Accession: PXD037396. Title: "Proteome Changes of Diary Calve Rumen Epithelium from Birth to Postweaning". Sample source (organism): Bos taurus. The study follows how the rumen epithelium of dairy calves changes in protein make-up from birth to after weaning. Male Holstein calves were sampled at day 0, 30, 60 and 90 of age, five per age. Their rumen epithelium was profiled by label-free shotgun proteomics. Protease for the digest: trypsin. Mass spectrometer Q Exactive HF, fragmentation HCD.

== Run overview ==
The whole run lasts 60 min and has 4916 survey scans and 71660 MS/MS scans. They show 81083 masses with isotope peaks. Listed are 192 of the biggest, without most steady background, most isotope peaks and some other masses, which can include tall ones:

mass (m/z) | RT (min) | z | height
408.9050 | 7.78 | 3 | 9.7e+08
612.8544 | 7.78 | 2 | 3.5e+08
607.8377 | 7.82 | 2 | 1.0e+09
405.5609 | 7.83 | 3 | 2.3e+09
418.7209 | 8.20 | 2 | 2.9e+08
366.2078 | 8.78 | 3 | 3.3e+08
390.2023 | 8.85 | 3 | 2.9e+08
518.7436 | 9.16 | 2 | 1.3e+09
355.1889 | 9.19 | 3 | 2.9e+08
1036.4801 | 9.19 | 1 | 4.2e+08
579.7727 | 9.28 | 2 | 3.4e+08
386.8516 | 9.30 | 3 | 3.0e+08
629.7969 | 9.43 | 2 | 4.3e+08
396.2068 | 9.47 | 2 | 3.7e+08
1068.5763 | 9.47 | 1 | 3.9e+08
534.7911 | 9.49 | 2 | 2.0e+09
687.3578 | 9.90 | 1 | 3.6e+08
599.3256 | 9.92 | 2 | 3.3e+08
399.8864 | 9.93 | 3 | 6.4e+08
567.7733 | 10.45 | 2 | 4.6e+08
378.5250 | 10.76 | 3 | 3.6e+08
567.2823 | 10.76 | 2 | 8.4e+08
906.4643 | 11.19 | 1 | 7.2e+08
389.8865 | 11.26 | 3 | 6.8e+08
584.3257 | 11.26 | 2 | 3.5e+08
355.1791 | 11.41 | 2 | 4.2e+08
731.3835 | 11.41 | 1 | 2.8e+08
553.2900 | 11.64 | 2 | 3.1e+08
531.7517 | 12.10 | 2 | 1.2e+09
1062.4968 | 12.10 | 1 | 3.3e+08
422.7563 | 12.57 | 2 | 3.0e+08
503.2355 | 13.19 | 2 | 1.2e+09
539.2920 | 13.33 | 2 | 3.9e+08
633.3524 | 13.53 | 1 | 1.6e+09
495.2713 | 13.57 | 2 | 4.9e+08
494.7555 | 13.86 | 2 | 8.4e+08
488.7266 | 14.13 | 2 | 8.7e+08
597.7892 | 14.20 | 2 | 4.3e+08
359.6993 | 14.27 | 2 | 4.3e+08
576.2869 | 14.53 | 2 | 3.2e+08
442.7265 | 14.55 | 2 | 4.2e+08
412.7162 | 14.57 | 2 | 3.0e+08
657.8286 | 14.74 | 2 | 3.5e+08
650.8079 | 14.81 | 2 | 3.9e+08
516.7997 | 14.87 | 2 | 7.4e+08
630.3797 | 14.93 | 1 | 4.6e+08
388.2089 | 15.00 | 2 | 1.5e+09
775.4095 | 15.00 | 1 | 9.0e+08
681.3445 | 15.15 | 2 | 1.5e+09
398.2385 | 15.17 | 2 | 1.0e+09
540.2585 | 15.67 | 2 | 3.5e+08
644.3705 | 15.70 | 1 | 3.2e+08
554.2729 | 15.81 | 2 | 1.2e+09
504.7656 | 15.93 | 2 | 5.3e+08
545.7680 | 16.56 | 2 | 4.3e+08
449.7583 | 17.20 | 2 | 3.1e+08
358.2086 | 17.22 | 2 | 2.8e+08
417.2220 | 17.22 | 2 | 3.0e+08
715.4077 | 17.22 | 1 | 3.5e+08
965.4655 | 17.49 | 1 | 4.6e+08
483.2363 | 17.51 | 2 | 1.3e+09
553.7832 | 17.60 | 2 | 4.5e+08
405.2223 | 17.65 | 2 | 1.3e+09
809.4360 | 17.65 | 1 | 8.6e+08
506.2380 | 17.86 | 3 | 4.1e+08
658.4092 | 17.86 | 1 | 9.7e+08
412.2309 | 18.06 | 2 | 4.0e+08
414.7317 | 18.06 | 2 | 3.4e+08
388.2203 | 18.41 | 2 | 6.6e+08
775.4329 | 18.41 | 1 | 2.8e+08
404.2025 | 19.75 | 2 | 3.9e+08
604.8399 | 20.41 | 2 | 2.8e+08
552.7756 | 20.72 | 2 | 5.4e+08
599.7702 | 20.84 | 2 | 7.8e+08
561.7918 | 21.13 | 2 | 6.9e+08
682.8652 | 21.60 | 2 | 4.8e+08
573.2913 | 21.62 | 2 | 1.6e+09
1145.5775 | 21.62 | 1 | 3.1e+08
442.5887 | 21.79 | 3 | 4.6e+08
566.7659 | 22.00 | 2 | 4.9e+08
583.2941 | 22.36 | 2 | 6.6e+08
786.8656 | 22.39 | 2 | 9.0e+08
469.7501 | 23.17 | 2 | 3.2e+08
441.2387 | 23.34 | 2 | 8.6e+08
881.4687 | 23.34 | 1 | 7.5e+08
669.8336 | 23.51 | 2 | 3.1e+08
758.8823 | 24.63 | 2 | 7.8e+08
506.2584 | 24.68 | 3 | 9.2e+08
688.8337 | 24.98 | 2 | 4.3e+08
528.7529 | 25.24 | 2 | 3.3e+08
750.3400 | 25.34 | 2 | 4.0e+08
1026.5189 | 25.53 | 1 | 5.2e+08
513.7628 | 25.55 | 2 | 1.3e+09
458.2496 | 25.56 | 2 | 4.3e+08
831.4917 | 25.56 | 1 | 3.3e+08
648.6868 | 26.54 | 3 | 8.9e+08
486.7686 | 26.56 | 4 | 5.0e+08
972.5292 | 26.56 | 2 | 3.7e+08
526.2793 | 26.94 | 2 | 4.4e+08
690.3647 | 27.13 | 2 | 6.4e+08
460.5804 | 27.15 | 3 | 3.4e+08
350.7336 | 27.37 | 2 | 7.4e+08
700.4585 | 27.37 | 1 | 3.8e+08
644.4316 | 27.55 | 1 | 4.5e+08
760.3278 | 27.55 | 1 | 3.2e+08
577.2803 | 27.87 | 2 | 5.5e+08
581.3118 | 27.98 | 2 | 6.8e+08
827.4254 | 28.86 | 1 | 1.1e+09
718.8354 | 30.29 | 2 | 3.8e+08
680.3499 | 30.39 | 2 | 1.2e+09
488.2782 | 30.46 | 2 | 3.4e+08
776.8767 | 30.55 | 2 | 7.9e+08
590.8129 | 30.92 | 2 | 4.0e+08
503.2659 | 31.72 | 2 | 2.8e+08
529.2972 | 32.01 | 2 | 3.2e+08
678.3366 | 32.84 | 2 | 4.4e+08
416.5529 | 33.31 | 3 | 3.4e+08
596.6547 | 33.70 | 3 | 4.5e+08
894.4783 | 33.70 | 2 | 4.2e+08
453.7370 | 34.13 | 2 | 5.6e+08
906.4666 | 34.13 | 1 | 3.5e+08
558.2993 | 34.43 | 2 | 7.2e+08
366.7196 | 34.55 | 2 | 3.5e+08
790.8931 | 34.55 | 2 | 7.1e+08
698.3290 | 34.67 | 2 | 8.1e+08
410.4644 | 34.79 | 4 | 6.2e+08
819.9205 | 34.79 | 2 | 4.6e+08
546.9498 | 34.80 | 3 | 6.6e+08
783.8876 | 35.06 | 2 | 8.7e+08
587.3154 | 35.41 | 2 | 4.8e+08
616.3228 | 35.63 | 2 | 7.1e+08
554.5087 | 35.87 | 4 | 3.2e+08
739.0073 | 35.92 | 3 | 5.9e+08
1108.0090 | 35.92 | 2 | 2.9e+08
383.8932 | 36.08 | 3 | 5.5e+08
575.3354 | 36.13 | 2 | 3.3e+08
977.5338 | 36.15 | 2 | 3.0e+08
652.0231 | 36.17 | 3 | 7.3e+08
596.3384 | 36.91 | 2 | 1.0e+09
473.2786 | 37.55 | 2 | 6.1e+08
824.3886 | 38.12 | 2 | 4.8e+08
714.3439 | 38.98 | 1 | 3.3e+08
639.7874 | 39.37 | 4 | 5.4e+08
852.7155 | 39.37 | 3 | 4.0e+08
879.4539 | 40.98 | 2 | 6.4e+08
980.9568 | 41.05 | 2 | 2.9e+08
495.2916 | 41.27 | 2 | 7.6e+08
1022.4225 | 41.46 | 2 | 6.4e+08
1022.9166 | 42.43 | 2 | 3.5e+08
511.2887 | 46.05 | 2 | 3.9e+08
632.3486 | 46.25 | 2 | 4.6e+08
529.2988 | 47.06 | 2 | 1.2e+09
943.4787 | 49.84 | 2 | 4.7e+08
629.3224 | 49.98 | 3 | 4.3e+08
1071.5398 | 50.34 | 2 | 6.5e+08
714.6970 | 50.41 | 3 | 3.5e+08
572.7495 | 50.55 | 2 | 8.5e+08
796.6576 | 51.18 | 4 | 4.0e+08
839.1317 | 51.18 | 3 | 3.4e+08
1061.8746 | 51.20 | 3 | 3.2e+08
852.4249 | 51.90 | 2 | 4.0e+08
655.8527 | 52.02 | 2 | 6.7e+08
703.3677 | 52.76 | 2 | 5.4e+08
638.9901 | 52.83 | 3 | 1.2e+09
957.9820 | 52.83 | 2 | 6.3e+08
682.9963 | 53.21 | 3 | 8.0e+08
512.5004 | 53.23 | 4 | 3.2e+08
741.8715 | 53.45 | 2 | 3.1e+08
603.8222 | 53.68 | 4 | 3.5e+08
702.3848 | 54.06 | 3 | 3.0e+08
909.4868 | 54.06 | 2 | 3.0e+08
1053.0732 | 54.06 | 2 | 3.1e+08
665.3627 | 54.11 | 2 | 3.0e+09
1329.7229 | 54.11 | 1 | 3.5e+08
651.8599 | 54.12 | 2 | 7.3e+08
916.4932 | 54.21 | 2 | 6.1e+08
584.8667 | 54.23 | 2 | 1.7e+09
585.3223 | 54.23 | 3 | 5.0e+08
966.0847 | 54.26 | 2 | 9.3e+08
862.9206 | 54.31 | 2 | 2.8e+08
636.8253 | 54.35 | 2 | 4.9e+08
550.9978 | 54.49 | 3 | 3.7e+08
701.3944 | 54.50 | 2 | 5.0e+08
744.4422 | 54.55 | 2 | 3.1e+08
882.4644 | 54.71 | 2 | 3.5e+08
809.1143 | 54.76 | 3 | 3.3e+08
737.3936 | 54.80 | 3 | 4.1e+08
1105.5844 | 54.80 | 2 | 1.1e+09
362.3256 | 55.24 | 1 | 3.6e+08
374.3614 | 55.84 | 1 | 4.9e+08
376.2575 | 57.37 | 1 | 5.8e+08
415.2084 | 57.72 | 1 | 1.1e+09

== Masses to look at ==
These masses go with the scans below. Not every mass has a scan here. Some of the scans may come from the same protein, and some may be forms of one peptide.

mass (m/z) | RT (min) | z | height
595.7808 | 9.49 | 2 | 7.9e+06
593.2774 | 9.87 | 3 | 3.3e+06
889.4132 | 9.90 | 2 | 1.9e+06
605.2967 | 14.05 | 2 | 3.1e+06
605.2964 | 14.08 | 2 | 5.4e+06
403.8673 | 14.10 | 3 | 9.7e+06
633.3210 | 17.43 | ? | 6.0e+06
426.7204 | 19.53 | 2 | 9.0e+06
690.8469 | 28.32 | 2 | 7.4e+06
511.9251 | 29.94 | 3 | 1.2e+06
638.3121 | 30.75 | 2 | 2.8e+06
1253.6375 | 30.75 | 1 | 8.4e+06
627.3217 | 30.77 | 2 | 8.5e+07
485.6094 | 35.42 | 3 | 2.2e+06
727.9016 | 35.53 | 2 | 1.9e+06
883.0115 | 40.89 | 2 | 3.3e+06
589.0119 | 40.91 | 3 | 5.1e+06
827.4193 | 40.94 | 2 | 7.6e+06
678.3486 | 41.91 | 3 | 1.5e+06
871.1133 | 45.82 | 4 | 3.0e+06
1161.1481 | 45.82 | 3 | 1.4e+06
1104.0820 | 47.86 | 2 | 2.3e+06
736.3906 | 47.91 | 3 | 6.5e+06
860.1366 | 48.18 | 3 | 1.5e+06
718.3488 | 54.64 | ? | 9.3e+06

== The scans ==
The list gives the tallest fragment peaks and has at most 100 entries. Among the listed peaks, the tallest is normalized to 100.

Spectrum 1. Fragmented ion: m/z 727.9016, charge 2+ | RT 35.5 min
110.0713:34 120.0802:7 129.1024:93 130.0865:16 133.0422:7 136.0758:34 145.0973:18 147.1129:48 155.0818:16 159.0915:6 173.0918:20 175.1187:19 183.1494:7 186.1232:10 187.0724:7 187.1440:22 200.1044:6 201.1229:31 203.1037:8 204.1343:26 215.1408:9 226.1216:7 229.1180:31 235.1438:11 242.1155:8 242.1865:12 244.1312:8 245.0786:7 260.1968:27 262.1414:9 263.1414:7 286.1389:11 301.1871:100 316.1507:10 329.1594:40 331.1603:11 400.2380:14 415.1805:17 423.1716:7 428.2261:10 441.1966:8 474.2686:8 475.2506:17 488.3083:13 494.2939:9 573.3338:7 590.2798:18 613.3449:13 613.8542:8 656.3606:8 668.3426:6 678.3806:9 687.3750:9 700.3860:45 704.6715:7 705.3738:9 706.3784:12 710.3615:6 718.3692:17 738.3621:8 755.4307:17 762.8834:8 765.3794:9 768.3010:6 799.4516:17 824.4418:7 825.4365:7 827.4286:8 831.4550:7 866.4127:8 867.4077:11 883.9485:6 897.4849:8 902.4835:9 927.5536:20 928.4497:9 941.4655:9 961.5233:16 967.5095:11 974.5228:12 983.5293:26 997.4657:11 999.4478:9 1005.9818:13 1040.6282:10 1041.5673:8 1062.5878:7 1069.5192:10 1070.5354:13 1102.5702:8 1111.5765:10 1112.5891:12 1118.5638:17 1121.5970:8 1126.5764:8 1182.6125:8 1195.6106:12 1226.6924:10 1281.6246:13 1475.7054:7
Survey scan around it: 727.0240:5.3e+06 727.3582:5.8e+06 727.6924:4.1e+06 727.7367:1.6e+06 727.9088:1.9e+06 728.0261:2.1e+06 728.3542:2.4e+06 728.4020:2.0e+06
Top hit: VEGEIKVPDVELK
Reliability: 0.90
Source protein: AHNAK nucleoprotein (AHNAK, A0A3Q1NE82)
Ions assigned: 129.1024 y1-H2O, 130.0865 y1-NH3, 147.1129 y1, 201.1229 a2, 229.1180 b2, 242.1865 y2-H2O, 260.1968 y2, 286.1389 b3, 400.2380 y7^2+, 415.1805 b4, 441.1966 int(PDVE), 475.2506 b9-H2O^2+, 488.3083 y4, 613.8542 y11^2+, 656.3606 b6, 678.3806 y12^2+, 700.3860 y6, 755.4307 b7, 799.4516 y7, 927.5536 y8, 967.5095 b9, 1040.6282 y9, 1195.6106 b11, 1226.6924 y11
Probably co-isolated: KSDIYVC[+57.0215]MISSAHNVAAQGK (3+), giving 204.1343 y2, 331.1603 b3, 474.2686 y5, 573.3338 y6, 687.3750 y7, 706.3784 b6, 824.4418 y8, 866.4127 b7

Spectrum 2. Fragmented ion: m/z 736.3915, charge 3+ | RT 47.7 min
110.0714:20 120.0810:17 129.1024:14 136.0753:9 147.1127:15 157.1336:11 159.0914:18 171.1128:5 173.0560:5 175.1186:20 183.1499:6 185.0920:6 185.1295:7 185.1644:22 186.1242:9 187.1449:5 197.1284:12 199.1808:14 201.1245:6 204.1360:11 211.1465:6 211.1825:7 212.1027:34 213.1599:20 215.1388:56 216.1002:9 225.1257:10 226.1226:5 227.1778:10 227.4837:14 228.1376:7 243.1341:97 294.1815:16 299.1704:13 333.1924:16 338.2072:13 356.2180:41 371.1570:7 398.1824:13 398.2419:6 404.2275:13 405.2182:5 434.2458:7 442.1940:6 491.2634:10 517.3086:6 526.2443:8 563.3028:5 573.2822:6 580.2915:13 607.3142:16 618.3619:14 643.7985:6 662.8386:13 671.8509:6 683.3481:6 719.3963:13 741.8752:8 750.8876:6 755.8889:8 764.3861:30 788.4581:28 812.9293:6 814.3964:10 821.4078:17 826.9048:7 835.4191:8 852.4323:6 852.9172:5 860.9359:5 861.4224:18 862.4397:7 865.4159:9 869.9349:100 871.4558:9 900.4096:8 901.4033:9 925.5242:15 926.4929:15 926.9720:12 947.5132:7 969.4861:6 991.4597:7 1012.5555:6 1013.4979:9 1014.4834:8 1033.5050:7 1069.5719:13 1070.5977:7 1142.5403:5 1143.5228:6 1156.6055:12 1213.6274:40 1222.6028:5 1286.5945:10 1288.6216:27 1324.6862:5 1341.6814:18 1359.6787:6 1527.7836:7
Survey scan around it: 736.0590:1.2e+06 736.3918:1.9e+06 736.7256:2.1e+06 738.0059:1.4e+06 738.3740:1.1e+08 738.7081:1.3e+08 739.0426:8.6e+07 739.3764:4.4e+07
Top hit: ELLLPNWQGSGSHGLTITQR
Reliability: 0.99
Source protein: AHNAK nucleoprotein (AHNAK, A0A3Q1NE82)
Ions assigned: 110.0714 imm. H, 159.0914 imm. W, 171.1128 int(GL), 175.1186 y1, 212.1027 int(PN), 215.1388 a2, 225.1257 b2-H2O, 243.1341 b2, 338.2072 b3-H2O, 356.2180 b3, 398.1824 int(PNW), 404.2275 y3, 517.3086 y4, 526.2443 int(PNWQ), 607.3142 y12^2+, 618.3619 y5, 662.8386 y13-NH3^2+, 764.3861 y14^2+, 788.4581 y7, 821.4078 y15^2+, 860.9359 y16-H2O^2+, 861.4224 y16-NH3^2+, 869.9349 y16^2+, 925.5242 y8, 1012.5555 y9, 1069.5719 y10, 1156.6055 y11, 1213.6274 y12, 1341.6814 y13, 1527.7836 y14

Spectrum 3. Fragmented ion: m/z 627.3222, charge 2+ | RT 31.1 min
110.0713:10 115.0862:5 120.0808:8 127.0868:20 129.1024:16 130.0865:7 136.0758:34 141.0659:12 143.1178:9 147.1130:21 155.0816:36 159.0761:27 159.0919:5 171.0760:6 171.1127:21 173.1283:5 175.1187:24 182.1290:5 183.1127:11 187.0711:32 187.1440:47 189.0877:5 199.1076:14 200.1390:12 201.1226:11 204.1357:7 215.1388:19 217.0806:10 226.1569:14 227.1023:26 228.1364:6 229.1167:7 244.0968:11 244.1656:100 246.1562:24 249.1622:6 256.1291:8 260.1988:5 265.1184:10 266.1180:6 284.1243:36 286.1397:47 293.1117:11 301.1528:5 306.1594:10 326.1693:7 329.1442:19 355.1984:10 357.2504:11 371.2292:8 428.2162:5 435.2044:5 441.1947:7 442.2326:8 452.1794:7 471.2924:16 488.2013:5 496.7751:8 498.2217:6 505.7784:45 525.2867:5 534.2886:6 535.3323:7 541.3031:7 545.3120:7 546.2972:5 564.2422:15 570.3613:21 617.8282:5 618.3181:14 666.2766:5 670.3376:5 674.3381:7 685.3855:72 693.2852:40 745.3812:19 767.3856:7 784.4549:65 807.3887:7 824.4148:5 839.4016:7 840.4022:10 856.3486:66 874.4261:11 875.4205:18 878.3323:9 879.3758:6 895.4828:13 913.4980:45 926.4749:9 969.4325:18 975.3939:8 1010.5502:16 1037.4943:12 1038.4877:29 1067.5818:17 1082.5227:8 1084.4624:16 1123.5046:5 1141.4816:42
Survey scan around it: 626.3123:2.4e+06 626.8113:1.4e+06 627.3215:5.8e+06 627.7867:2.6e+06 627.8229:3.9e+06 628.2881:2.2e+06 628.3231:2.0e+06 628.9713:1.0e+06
Top hit: GEGPEVDVNLPK
Reliability: 0.99
Source protein: AHNAK nucleoprotein (AHNAK, A0A3Q1NE82)
Ions assigned: 129.1024 y1-H2O, 130.0865 y1-NH3, 147.1130 y1, 159.0761 a2, 187.0711 b2, 226.1569 y2-H2O, 244.1656 y2, 284.1243 int(EGP), 326.1693 int(PEV), 329.1442 int(DVN), 357.2504 y3, 428.2162 int(VDVN), 441.1947 int(PEVD), 442.2326 int(DVNL), 452.1794 b5-H2O, 471.2924 y4, 496.7751 y9-H2O^2+, 505.7784 y9^2+, 525.2867 y10-H2O^2+, 534.2886 y10^2+, 570.3613 y5, 618.3181 precursor-H2O^2+, 666.2766 b7-H2O, 685.3855 y6, 784.4549 y7, 879.3758 b9-H2O, 895.4828 y8-H2O, 913.4980 y8, 1010.5502 y9, 1067.5818 y10
Probably co-isolated: LGDLYEEEMR (2+), giving 171.1127 b2, 175.1187 y1, 286.1397 b3, 306.1594 y2, 435.2044 y3, 564.2422 y4, 693.2852 y5, 856.3486 y6, 969.4325 y7, 1084.4624 y8, 1141.4816 y9

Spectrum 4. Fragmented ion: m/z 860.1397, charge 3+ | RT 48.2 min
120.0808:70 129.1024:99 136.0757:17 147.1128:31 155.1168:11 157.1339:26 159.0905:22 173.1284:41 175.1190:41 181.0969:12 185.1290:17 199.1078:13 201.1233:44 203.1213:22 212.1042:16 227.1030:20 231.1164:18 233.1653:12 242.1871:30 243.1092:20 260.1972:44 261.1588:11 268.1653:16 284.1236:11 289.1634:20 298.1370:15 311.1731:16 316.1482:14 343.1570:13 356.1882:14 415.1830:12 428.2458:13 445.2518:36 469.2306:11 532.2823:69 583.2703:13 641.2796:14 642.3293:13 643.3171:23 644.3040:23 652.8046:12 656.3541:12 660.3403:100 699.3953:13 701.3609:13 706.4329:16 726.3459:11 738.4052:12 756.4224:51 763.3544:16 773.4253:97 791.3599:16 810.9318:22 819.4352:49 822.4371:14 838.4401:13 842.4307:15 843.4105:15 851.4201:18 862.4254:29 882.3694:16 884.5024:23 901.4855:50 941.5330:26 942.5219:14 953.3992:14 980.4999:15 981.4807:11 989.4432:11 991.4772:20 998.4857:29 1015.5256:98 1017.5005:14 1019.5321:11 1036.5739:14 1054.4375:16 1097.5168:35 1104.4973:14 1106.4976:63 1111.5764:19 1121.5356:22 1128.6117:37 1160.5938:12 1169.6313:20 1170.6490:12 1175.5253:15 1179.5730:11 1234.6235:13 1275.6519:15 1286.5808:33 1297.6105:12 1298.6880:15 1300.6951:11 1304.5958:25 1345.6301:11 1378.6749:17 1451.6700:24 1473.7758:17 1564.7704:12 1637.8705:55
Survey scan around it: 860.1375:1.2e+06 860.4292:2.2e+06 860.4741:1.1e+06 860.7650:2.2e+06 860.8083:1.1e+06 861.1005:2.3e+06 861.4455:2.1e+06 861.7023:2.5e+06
Top hit: LKGEIDVSVPELEGDLKGPQVDIK
Reliability: 0.99
Source protein: AHNAK nucleoprotein (AHNAK, A0A3Q1NE82)
Ions assigned: 129.1024 y1-H2O, 147.1128 y1, 242.1871 b2, 260.1972 y2, 428.2458 b4, 656.3541 b6, 699.3953 y6, 738.4052 b7-NH3, 756.4224 y7, 810.9318 y15-NH3^2+, 819.4352 y15^2+, 822.4371 y23^3+, 884.5024 y8, 941.5330 b9, 980.4999 b19-NH3^2+, 1019.5321 y19^2+, 1160.5938 y22-NH3^2+, 1169.6313 y11, 1298.6880 y12, 1564.7704 b15-NH3, 1637.8705 y15

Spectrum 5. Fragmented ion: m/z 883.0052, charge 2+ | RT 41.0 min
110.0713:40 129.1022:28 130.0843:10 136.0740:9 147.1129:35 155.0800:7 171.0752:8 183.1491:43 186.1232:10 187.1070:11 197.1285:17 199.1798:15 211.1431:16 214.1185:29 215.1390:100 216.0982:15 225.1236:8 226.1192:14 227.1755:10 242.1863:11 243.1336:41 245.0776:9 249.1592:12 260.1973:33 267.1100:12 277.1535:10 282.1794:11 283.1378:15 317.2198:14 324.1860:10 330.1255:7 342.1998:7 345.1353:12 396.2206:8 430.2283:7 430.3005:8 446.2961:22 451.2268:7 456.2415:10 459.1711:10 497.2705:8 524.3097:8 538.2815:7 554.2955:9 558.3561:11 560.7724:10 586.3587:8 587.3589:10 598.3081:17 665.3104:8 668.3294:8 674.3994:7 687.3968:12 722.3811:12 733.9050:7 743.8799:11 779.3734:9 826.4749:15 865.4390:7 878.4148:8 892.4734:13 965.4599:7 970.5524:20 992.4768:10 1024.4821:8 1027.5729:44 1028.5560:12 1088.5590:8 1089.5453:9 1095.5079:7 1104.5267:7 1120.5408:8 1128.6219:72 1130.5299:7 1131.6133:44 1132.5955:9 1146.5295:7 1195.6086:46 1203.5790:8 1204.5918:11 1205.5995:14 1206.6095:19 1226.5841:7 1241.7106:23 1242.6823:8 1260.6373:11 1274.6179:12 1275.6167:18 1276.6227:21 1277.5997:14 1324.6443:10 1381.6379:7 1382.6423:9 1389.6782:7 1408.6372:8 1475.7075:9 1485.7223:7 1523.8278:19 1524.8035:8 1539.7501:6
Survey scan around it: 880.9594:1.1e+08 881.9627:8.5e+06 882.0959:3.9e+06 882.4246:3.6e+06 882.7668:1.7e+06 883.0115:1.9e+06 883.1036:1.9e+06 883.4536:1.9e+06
Top hit: LKGPQITGPSVEGALGLK
Reliability: 0.90
Source protein: AHNAK nucleoprotein (AHNAK, A0A3Q1NE82)
Ions assigned: 129.1022 y1-H2O, 130.0843 y1-NH3, 147.1129 y1, 242.1863 b2, 260.1973 y2, 282.1794 b3-NH3, 283.1378 int(GPQ), 317.2198 y3, 396.2206 int(GPQI), 430.3005 y4, 497.2705 int(PQITG), 524.3097 b5, 558.3561 y6, 687.3968 y7, 733.9050 y15^2+, 826.4749 y17^2+, 970.5524 y10, 1027.5729 y11, 1128.6219 y12, 1241.7106 y13, 1523.8278 y16

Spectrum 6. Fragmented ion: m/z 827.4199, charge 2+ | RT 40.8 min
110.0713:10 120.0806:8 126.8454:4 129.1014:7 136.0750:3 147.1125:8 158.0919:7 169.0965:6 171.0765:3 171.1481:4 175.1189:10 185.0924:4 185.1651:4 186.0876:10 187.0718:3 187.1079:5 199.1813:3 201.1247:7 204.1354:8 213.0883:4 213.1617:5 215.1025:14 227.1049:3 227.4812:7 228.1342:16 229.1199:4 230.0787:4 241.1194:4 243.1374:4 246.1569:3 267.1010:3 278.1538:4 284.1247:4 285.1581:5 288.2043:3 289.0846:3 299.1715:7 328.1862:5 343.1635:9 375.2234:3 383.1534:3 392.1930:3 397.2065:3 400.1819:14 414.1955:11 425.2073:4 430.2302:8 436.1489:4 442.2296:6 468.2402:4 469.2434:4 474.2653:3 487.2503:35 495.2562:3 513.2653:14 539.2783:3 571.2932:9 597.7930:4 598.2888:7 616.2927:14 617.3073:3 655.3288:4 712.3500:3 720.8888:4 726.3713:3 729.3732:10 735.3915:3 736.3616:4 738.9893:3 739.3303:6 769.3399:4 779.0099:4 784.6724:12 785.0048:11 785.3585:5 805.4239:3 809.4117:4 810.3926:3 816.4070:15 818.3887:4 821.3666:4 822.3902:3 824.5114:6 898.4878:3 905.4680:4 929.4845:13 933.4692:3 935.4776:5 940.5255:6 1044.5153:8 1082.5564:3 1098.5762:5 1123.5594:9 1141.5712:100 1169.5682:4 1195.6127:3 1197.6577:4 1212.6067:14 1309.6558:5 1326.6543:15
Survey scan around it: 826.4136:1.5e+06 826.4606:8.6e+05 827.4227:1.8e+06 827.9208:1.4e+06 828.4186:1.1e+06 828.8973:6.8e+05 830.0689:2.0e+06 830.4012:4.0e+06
Top hit: VDINAPDLSLEGPEGK
Reliability: 0.99
Source protein: AHNAK nucleoprotein (AHNAK, A0A3Q1NE82)
Ions assigned: 129.1014 y1-H2O, 147.1125 y1, 158.0919 int(NA-CO), 169.0965 int(AP), 185.0924 int(PD-CO), 186.0876 int(NA), 187.0718 int(EG), 187.1079 a2, 201.1247 int(LS), 204.1354 y2, 213.0883 int(PD), 215.1025 b2, 228.1342 int(IN), 229.1199 int(DI), 284.1247 int(APD), 299.1715 int(INA), 328.1862 b3, 343.1635 int(DIN), 397.2065 int(APDL), 414.1955 int(DINA), 425.2073 b4-NH3, 430.2302 y4, 442.2296 b4, 469.2434 y5-H2O, 487.2503 y5, 495.2562 b5-H2O, 513.2653 b5, 571.2932 y11^2+, 598.2888 y6-H2O, 616.2927 y6, 655.3288 int(PDLSLE), 712.3500 y7-NH3, 729.3732 y7, 816.4070 y8, 929.4845 y9, 1044.5153 y10, 1123.5594 y11-H2O, 1141.5712 y11, 1212.6067 y12, 1326.6543 y13

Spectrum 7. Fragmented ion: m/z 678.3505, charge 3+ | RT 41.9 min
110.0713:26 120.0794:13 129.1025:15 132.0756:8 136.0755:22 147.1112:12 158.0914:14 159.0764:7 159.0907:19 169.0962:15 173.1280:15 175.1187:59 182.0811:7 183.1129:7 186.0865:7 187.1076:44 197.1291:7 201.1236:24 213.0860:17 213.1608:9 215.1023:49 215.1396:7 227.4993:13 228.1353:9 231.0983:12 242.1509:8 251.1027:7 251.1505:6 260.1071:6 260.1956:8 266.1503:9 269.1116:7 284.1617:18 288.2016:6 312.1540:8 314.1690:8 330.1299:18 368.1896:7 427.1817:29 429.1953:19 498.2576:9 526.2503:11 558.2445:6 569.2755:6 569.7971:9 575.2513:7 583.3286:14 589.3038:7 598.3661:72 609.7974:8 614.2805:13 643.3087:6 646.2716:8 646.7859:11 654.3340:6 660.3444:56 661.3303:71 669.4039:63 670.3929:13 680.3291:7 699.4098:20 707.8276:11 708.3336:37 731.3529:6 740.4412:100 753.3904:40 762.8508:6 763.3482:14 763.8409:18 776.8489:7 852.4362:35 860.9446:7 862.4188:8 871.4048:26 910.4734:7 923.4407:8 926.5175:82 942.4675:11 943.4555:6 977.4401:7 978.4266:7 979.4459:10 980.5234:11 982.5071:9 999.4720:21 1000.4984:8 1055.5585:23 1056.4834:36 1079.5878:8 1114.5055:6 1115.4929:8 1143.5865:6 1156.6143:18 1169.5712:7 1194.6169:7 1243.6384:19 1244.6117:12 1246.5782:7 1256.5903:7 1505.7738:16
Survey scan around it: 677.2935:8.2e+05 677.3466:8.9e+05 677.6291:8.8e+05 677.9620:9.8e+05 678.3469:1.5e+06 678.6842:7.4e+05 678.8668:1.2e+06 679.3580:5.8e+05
Top hit: VDVDVPDVDVKGPDWHLK
Reliability: 0.99
Source protein: AHNAK nucleoprotein (AHNAK, A0A3Q1NE82)
Ions assigned: 110.0713 imm. H, 129.1025 y1-H2O, 147.1112 y1, 159.0907 imm. W, 187.1076 a2, 215.1023 b2, 260.1956 y2, 314.1690 b3, 429.1953 b4, 583.3286 y4, 589.3038 y10-NH3^2+, 753.3904 y13^2+, 852.4362 y7, 980.5234 y8, 1079.5878 y9, 1194.6169 y10, 1505.7738 y13

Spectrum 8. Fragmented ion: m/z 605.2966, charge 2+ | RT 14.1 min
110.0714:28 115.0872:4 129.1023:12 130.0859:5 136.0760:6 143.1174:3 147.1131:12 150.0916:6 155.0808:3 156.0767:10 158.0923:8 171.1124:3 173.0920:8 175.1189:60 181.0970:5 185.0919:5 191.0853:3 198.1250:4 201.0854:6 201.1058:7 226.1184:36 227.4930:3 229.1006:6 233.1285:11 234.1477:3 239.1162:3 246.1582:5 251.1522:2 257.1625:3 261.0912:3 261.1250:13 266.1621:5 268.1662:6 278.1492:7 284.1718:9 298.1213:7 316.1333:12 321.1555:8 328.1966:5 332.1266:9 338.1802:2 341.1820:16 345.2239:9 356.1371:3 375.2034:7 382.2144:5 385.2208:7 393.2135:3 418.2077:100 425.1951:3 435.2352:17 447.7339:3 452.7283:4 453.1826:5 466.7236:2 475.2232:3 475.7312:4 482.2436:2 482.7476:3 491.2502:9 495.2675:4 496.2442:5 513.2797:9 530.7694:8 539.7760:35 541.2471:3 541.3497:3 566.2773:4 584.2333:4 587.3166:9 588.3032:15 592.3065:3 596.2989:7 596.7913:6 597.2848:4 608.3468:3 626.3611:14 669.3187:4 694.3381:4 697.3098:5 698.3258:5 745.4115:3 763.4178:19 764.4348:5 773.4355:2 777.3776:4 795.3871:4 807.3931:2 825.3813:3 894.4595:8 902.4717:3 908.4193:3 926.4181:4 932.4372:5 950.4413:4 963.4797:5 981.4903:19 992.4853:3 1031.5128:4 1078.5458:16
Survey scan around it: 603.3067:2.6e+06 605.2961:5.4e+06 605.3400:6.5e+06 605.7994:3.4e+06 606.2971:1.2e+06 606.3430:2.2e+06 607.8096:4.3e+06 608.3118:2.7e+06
Top hit: MPSMHIQTHK
Reliability: 0.99
Source protein: AHNAK nucleoprotein (AHNAK, A0A3Q1NE82)
Ions assigned: 110.0714 imm. H, 129.1023 y1-H2O, 130.0859 y1-NH3, 147.1131 y1, 201.1058 a2, 229.1006 b2, 266.1621 y2-H2O, 284.1718 y2, 298.1213 b3-H2O, 316.1333 b3, 356.1371 int(SMH), 382.2144 y6^2+, 385.2208 y3, 447.7339 y7^2+, 482.2436 y8-H2O^2+, 482.7476 y8-H2O^2+ 13C, 491.2502 y8^2+, 495.2675 y4-H2O, 496.2442 y4-NH3, 513.2797 y4, 530.7694 y9-H2O^2+, 539.7760 y9^2+, 566.2773 int(PSMHI), 584.2333 b5, 596.2989 precursor-H2O^2+, 596.7913 precursor-NH3^2+, 608.3468 y5-H2O, 626.3611 y5, 669.3187 a6, 694.3381 int(PSMHIQ), 697.3098 b6, 745.4115 y6-H2O, 763.4178 y6, 825.3813 b7, 894.4595 y7, 908.4193 b8-H2O, 926.4181 b8, 963.4797 y8-H2O, 981.4903 y8, 1078.5458 y9

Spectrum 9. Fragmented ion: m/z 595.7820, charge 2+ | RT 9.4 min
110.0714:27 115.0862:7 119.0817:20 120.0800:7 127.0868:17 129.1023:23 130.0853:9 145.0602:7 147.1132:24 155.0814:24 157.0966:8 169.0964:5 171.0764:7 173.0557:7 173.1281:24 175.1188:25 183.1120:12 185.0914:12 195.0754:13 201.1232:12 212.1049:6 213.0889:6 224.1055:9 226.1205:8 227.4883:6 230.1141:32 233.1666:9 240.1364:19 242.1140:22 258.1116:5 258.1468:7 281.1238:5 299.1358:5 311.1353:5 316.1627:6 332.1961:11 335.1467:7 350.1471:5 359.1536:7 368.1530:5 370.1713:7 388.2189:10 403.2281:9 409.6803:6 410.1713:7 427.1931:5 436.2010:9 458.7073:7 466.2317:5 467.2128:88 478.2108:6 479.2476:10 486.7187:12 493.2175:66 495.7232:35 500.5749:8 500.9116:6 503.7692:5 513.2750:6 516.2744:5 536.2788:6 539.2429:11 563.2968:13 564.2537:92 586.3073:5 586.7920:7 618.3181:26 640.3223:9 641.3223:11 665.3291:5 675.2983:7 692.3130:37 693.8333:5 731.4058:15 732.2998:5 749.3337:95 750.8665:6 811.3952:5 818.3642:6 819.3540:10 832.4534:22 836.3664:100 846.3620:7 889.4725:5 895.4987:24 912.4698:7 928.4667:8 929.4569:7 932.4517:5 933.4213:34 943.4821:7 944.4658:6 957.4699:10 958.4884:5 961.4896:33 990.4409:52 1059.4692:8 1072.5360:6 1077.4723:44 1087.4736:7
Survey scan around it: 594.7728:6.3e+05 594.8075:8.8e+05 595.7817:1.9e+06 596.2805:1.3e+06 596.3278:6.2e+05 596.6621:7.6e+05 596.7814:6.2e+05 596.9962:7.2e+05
Top hit: LSGPSGQAGTC[+57.0215]R
Reliability: 0.99
Source protein: AHNAK nucleoprotein (AHNAK, A0A3Q1NE82)
Ions assigned: 127.0868 int(GP-CO), 145.0602 int(SG), 155.0814 int(GP), 157.0966 int(PS-CO), 173.1281 a2, 175.1188 y1, 183.1120 b2-H2O, 185.0914 int(PS), 201.1232 b2, 230.1141 int(AGT), 240.1364 b3-H2O, 242.1140 int(SGP), 258.1468 b3, 299.1358 int(GPSG), 335.1467 y2, 370.1713 int(PSGQ), 409.6803 y8-H2O^2+, 410.1713 y8-NH3^2+, 436.2010 y3, 467.2128 y9^2+, 486.7187 y10-H2O^2+, 493.2175 y4, 495.7232 y10^2+, 539.2429 y11^2+, 564.2537 y5, 692.3130 y6, 749.3337 y7, 836.3664 y8, 933.4213 y9, 990.4409 y10, 1059.4692 y11-H2O, 1077.4723 y11

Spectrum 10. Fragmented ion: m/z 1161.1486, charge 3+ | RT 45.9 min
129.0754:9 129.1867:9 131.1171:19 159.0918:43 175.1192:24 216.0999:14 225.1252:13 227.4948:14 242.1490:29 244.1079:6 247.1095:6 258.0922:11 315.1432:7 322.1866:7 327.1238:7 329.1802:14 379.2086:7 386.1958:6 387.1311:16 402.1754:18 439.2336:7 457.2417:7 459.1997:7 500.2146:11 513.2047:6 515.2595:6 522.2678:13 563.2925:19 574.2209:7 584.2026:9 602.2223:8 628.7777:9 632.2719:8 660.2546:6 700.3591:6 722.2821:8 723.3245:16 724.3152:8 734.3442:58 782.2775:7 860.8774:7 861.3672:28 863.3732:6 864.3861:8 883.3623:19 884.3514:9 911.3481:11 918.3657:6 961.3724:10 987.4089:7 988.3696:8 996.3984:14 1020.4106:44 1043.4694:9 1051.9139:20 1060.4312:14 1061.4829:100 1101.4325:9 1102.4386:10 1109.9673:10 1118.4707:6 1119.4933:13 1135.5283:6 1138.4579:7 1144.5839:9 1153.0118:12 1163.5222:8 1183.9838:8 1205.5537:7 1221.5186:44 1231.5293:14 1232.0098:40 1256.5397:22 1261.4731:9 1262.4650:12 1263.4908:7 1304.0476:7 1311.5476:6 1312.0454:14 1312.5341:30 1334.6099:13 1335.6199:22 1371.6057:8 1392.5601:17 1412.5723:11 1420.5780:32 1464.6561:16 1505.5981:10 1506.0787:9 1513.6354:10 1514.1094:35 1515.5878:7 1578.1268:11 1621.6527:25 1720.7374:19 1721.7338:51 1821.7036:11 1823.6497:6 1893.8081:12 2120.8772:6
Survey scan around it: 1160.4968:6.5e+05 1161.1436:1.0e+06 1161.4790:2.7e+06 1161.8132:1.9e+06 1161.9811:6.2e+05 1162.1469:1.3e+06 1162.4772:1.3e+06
Top hit: LQSGAWGC[+57.0215]C[+57.0215]PFVQAVC[+57.0215]C[+57.0215]EDHVHC[+57.0215]C[+57.0215]PSGFR
Reliability: 0.99
Source protein: Progranulin (GRN, E1BHY6)
Ions assigned: 159.0918 imm. W, 175.1192 y1, 216.0999 int(SGA), 225.1252 b2-NH3, 242.1490 b2, 315.1432 int(GAW), 322.1866 y2, 329.1802 b3, 379.2086 y3, 386.1958 b4, 402.1754 int(SGAW), 439.2336 b5-H2O, 457.2417 b5, 459.1997 int(QAVC[+57.0215]), 563.2925 y5, 628.7777 y10^2+, 723.3245 y6, 883.3623 y7, 1020.4106 b9, 1102.4386 y9-NH3, 1119.4933 y9, 1231.5293 b21^2+, 1256.5397 y10, 1311.5476 y21^2+, 1312.0454 y21^2+ 13C
Probably co-isolated: GEGWGDPC[+57.0215]ELC[+57.0215]PTEPDEAFR (2+), giving 522.2678 y4, 602.2223 b6, 734.3442 y6, 1101.4325 b10, 1221.5186 y10, 1334.6099 y11, 1720.7374 y14

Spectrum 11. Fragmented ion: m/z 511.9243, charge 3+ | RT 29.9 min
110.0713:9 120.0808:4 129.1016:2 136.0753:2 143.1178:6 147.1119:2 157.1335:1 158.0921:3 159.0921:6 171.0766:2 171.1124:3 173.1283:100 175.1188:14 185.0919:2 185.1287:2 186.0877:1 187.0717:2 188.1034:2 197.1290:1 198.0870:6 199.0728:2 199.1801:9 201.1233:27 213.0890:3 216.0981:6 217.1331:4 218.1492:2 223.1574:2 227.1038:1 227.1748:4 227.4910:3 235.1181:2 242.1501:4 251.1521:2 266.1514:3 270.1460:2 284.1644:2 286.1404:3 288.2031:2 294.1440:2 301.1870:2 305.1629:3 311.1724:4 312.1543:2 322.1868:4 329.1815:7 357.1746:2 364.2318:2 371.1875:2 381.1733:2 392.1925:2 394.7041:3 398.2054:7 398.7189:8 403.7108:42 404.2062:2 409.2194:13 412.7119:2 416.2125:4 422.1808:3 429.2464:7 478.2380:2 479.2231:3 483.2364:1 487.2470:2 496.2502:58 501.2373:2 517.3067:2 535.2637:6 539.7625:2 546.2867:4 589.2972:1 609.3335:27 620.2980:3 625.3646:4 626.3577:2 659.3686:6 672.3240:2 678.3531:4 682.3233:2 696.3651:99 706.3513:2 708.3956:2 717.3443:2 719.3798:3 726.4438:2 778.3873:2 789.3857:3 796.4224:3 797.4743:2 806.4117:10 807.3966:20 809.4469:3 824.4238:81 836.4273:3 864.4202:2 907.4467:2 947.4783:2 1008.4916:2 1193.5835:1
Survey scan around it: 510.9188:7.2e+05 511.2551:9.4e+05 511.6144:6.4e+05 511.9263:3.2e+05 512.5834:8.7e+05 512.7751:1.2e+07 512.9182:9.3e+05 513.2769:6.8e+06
Top hit: AVDAVMDLVHHGNR
Reliability: 0.90
Source protein: Cysteine--tRNA ligase, mitochondrial (CARS2, Q2KIF8)
Ions assigned: 110.0713 imm. H, 143.1178 a2, 158.0921 y1-NH3, 171.1124 b2, 175.1188 y1, 286.1404 b3, 329.1815 a4, 357.1746 b4, 483.2364 y4, 539.7625 y9^2+, 589.2972 y10^2+, 620.2980 y5, 682.3233 y12^2+, 719.3798 y6, 947.4783 y8

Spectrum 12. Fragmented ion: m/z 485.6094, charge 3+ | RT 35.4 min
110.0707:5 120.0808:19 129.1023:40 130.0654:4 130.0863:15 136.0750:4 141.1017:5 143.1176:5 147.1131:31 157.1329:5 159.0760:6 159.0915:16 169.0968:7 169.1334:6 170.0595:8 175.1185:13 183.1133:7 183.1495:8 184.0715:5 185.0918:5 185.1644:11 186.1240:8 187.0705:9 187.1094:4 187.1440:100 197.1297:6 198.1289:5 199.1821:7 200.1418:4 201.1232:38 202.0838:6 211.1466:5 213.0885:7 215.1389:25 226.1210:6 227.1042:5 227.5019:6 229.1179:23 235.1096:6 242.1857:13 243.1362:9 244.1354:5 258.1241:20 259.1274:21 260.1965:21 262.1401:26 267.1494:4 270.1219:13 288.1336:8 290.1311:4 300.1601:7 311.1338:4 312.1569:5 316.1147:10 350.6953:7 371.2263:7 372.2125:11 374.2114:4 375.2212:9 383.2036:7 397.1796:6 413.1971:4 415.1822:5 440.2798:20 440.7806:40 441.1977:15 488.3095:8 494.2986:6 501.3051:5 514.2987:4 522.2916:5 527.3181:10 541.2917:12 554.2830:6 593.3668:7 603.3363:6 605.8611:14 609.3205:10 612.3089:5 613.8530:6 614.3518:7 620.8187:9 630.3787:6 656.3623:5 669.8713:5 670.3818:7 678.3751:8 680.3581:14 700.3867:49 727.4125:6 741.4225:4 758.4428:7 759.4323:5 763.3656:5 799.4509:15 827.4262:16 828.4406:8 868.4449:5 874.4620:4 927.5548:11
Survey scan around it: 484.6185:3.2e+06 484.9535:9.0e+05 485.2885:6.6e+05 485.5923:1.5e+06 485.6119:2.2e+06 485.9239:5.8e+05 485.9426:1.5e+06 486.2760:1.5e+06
The same neutral mass as scan 1, at another charge and at about the same time. Recurring here: that scan's y1, y2, y4, y6, y7, y8, y11^2+ and y12^2+.
Top hit: VEGEIKVPDVELK
Reliability: 0.99
Source protein: AHNAK nucleoprotein (AHNAK, A0A3Q1NE82)
Ions assigned: 129.1023 y1-H2O, 130.0863 y1-NH3, 147.1131 y1, 201.1232 a2, 229.1179 b2, 242.1857 y2-H2O, 260.1965 y2, 312.1569 int(VPD), 316.1147 int(EGE), 350.6953 y6^2+, 371.2263 y3-H2O, 372.2125 y3-NH3, 415.1822 b4, 441.1977 int(PDVE), 488.3095 y4, 554.2830 int(PDVEL), 603.3363 y5, 613.8530 y11^2+, 614.3518 y11^2+ 13C, 656.3623 b6, 678.3751 y12^2+, 700.3867 y6, 799.4509 y7, 927.5548 y8

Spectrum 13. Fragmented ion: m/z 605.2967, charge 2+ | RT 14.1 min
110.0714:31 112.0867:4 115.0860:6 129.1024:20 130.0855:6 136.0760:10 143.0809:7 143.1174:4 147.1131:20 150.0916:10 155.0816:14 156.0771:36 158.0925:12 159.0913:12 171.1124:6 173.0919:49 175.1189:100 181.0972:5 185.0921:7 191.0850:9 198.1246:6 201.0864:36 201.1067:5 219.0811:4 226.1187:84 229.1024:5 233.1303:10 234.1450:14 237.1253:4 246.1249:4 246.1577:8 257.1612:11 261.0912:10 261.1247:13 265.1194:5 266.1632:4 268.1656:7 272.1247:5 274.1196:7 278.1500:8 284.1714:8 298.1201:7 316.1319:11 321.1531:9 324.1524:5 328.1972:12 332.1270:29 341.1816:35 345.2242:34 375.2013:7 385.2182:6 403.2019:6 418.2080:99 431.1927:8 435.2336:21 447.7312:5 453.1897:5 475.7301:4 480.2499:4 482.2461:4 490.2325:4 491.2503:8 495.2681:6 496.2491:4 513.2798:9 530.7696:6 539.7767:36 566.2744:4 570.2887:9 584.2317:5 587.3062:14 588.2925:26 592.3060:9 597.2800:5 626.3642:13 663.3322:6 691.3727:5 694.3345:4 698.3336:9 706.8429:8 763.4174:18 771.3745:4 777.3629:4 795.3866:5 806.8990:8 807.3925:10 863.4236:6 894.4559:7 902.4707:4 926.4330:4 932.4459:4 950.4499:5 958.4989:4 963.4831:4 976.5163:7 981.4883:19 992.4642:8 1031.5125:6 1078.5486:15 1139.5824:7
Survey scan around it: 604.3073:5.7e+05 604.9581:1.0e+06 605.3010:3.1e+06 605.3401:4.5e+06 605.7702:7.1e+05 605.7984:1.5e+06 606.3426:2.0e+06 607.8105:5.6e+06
The same precursor as scan 8 and at about the same time. The peaks in common include scan 8's y5, y6, y7, y7^2+, y8, y8^2+, y9 and y9^2+.
Top hit: MPSMHIQTHK
Reliability: 0.99
Source protein: AHNAK nucleoprotein (AHNAK, A0A3Q1NE82)
Ions assigned: 110.0714 imm. H, 129.1024 y1-H2O, 130.0855 y1-NH3, 147.1131 y1, 201.1067 a2, 229.1024 b2, 266.1632 y2-H2O, 284.1714 y2, 298.1201 b3-H2O, 316.1319 b3, 385.2182 y3, 447.7312 y7^2+, 453.1897 int(PSMH), 482.2461 y8-H2O^2+, 491.2503 y8^2+, 495.2681 y4-H2O, 496.2491 y4-NH3, 513.2798 y4, 530.7696 y9-H2O^2+, 539.7767 y9^2+, 566.2744 int(PSMHI), 584.2317 b5, 626.3642 y5, 694.3345 int(PSMHIQ), 763.4174 y6, 894.4559 y7, 926.4330 b8, 963.4831 y8-H2O, 981.4883 y8, 1078.5486 y9

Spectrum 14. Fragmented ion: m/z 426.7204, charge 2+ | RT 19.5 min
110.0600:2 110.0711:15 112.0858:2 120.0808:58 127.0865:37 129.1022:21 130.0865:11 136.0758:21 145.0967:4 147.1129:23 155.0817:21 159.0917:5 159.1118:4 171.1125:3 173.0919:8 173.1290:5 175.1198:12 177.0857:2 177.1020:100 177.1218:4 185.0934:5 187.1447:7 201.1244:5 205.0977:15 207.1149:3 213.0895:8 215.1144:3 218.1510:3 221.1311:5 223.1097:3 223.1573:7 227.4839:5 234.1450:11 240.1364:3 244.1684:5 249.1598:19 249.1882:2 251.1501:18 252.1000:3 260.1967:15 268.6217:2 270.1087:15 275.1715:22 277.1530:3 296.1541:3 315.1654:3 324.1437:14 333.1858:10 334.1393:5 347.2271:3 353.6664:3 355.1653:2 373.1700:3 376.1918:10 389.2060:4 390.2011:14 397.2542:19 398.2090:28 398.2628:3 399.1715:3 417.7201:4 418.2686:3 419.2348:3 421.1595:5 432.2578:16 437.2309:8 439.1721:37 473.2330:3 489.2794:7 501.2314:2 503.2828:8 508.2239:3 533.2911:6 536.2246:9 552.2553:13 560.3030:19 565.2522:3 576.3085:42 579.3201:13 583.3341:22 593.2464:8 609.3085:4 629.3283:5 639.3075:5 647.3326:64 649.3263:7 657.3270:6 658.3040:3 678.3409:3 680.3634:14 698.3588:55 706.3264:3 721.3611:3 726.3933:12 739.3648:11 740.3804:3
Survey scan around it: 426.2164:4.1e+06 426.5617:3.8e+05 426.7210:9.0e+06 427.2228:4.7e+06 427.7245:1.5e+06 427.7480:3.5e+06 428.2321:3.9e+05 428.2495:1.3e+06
Compared with scan 7, this peptide measures about 1180.60 Da lighter. Shared peaks include scan 7's y1, y2 and y4.
Top hit: GPDWHLK
Reliability: 0.99
Source protein: AHNAK nucleoprotein (AHNAK, A0A3Q1NE82)
Ions assigned: 110.0711 imm. H, 127.0865 a2, 129.1022 y1-H2O, 130.0865 y1-NH3, 147.1129 y1, 155.0817 b2, 159.0917 imm. W, 252.1000 b3-H2O, 260.1967 y2, 270.1087 b3, 353.6664 b6^2+, 389.2060 y6-H2O^2+, 397.2542 y3, 398.2090 y6^2+, 417.7201 precursor-H2O^2+, 437.2309 int(WHL), 439.1721 int(DWH), 536.2246 int(PDWH), 552.2553 int(DWHL), 565.2522 a5, 583.3341 y4, 593.2464 b5, 698.3588 y5, 706.3264 b6

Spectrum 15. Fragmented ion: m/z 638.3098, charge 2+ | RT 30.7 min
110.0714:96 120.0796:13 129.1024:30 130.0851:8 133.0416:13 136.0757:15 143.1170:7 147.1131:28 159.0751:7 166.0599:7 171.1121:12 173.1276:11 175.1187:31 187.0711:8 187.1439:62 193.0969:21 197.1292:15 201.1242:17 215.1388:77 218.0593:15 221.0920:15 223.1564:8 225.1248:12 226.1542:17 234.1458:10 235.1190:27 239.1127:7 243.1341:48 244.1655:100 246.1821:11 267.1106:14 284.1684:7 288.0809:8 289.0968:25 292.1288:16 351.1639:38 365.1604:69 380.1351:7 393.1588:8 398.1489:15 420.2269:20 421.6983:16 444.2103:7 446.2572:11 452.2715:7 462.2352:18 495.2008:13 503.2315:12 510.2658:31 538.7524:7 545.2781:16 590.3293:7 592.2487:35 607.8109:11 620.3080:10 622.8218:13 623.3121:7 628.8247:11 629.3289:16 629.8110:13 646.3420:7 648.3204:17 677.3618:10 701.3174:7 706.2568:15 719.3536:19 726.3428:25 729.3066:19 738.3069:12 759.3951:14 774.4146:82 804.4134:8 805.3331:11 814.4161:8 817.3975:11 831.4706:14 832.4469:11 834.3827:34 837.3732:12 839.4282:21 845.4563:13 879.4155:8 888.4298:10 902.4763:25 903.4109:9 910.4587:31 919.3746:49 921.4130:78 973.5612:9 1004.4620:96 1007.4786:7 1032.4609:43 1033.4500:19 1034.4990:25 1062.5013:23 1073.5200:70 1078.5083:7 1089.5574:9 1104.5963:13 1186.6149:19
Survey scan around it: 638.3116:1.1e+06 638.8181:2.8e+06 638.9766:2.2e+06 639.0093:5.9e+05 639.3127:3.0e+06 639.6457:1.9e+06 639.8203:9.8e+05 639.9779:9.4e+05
Top hit: GEGPEVDVNLPK with a sodium ion in place of a proton (+21.982 Da) (unlocalised)
Reliability: 0.40
Source protein: AHNAK nucleoprotein (AHNAK, A0A3Q1NE82), if the peptide is right
Ions assigned: 129.1024 y1-H2O, 130.0851 y1-NH3, 147.1131 y1, 159.0751 a2, 187.0711 b2, 226.1542 y2-H2O, 244.1655 y2, 545.2781 y10^2+, 805.3331 b8, 919.3746 b9, 1004.4620 a10, 1032.4609 b10, 1089.5574 y10

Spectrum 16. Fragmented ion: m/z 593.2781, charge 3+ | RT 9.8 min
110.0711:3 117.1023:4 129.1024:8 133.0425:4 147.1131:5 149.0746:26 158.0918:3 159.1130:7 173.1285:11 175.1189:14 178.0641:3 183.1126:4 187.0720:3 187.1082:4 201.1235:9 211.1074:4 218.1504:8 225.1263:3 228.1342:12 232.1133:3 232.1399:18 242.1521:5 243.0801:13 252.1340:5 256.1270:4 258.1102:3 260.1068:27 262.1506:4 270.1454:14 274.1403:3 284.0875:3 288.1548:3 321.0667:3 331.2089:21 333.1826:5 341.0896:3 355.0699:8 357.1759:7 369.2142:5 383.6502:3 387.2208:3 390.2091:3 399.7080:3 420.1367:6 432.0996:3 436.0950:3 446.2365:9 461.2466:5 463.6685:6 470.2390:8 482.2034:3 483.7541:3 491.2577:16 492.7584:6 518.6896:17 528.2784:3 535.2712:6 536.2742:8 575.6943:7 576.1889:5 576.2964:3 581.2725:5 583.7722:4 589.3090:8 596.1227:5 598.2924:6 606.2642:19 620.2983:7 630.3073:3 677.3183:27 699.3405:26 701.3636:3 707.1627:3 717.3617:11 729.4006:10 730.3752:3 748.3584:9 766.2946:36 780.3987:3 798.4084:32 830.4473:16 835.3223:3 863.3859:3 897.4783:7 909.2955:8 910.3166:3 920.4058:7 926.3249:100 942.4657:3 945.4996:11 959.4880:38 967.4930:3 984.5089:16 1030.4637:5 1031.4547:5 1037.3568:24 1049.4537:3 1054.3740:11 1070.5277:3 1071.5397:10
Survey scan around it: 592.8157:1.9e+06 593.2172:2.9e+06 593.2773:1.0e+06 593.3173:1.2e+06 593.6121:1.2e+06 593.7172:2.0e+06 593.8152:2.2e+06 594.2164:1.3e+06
Top hit: LKSEDGVEGDAGETQSR
Reliability: 0.90
Source protein: AHNAK nucleoprotein (AHNAK, A0A3Q1NE82)
Ions assigned: 158.0918 y1-NH3, 175.1189 y1, 262.1506 y2, 390.2091 y3, 491.2577 y4, 620.2983 y5, 630.3073 b6, 677.3183 y6, 748.3584 y7, 863.3859 y8, 920.4058 y9, 1030.4637 b10, 1049.4537 y10
Probably co-isolated: LSSVVTQHDAK (2+), giving 147.1131 y1, 201.1235 b2, 218.1504 y2, 288.1548 b3, 387.2208 b4, 470.2390 y4, 598.2924 y5, 699.3405 y6, 798.4084 y7, 897.4783 y8, 984.5089 y9, 1071.5397 y10

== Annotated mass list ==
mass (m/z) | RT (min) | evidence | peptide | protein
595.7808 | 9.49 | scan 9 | LSGPSGQAGTC[+57.0215]R | AHNAK
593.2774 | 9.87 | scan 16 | LKSEDGVEGDAGETQSR | AHNAK
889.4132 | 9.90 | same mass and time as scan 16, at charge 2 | LKSEDGVEGDAGETQSR | AHNAK
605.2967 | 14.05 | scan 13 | MPSMHIQTHK | AHNAK
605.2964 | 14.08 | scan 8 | MPSMHIQTHK | AHNAK
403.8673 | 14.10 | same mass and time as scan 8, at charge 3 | MPSMHIQTHK | AHNAK
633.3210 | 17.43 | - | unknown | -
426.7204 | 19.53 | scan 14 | GPDWHLK | AHNAK
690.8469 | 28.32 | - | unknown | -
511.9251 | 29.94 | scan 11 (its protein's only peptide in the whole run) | AVDAVMDLVHHGNR | CARS2 (rests on one peptide)
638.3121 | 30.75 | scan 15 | GEGPEVDVNLPK, carrying a sodium ion in place of a proton (+21.982 Da) at an undetermined site (only a guess) | AHNAK, if the peptide is right
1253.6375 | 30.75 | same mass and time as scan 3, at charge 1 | GEGPEVDVNLPK | AHNAK
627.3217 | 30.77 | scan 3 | GEGPEVDVNLPK | AHNAK
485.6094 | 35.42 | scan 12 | VEGEIKVPDVELK | AHNAK
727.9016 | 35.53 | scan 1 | VEGEIKVPDVELK | AHNAK
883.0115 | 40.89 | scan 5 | LKGPQITGPSVEGALGLK | AHNAK
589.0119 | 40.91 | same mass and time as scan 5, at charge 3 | LKGPQITGPSVEGALGLK | AHNAK
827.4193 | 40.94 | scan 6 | VDINAPDLSLEGPEGK | AHNAK
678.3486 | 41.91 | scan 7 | VDVDVPDVDVKGPDWHLK | AHNAK
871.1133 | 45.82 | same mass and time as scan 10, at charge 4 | LQSGAWGC[+57.0215]C[+57.0215]PFVQAVC[+57.0215]C[+57.0215]EDHVHC[+57.0215]C[+57.0215]PSGFR | GRN
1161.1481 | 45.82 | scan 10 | LQSGAWGC[+57.0215]C[+57.0215]PFVQAVC[+57.0215]C[+57.0215]EDHVHC[+57.0215]C[+57.0215]PSGFR | GRN
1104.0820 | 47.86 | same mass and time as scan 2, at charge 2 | ELLLPNWQGSGSHGLTITQR | AHNAK
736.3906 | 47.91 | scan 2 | ELLLPNWQGSGSHGLTITQR | AHNAK
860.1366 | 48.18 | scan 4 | LKGEIDVSVPELEGDLKGPQVDIK | AHNAK
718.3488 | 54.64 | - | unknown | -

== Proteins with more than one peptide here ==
- Scans 1, 2, 3, 4, 5, 6, 7, 8, 9, 12, 13, 14 and 16: 11 peptides of AHNAK nucleoprotein (AHNAK, A0A3Q1NE82). These scans cover residues 10-29, 134-150, 372-389, 559-570, 744-750, 845-857, 894-905, 1036-1051, 1238-1255, 1827-1836 and 2053-2076 of its 5640 residues. Scan 15 may belong here too.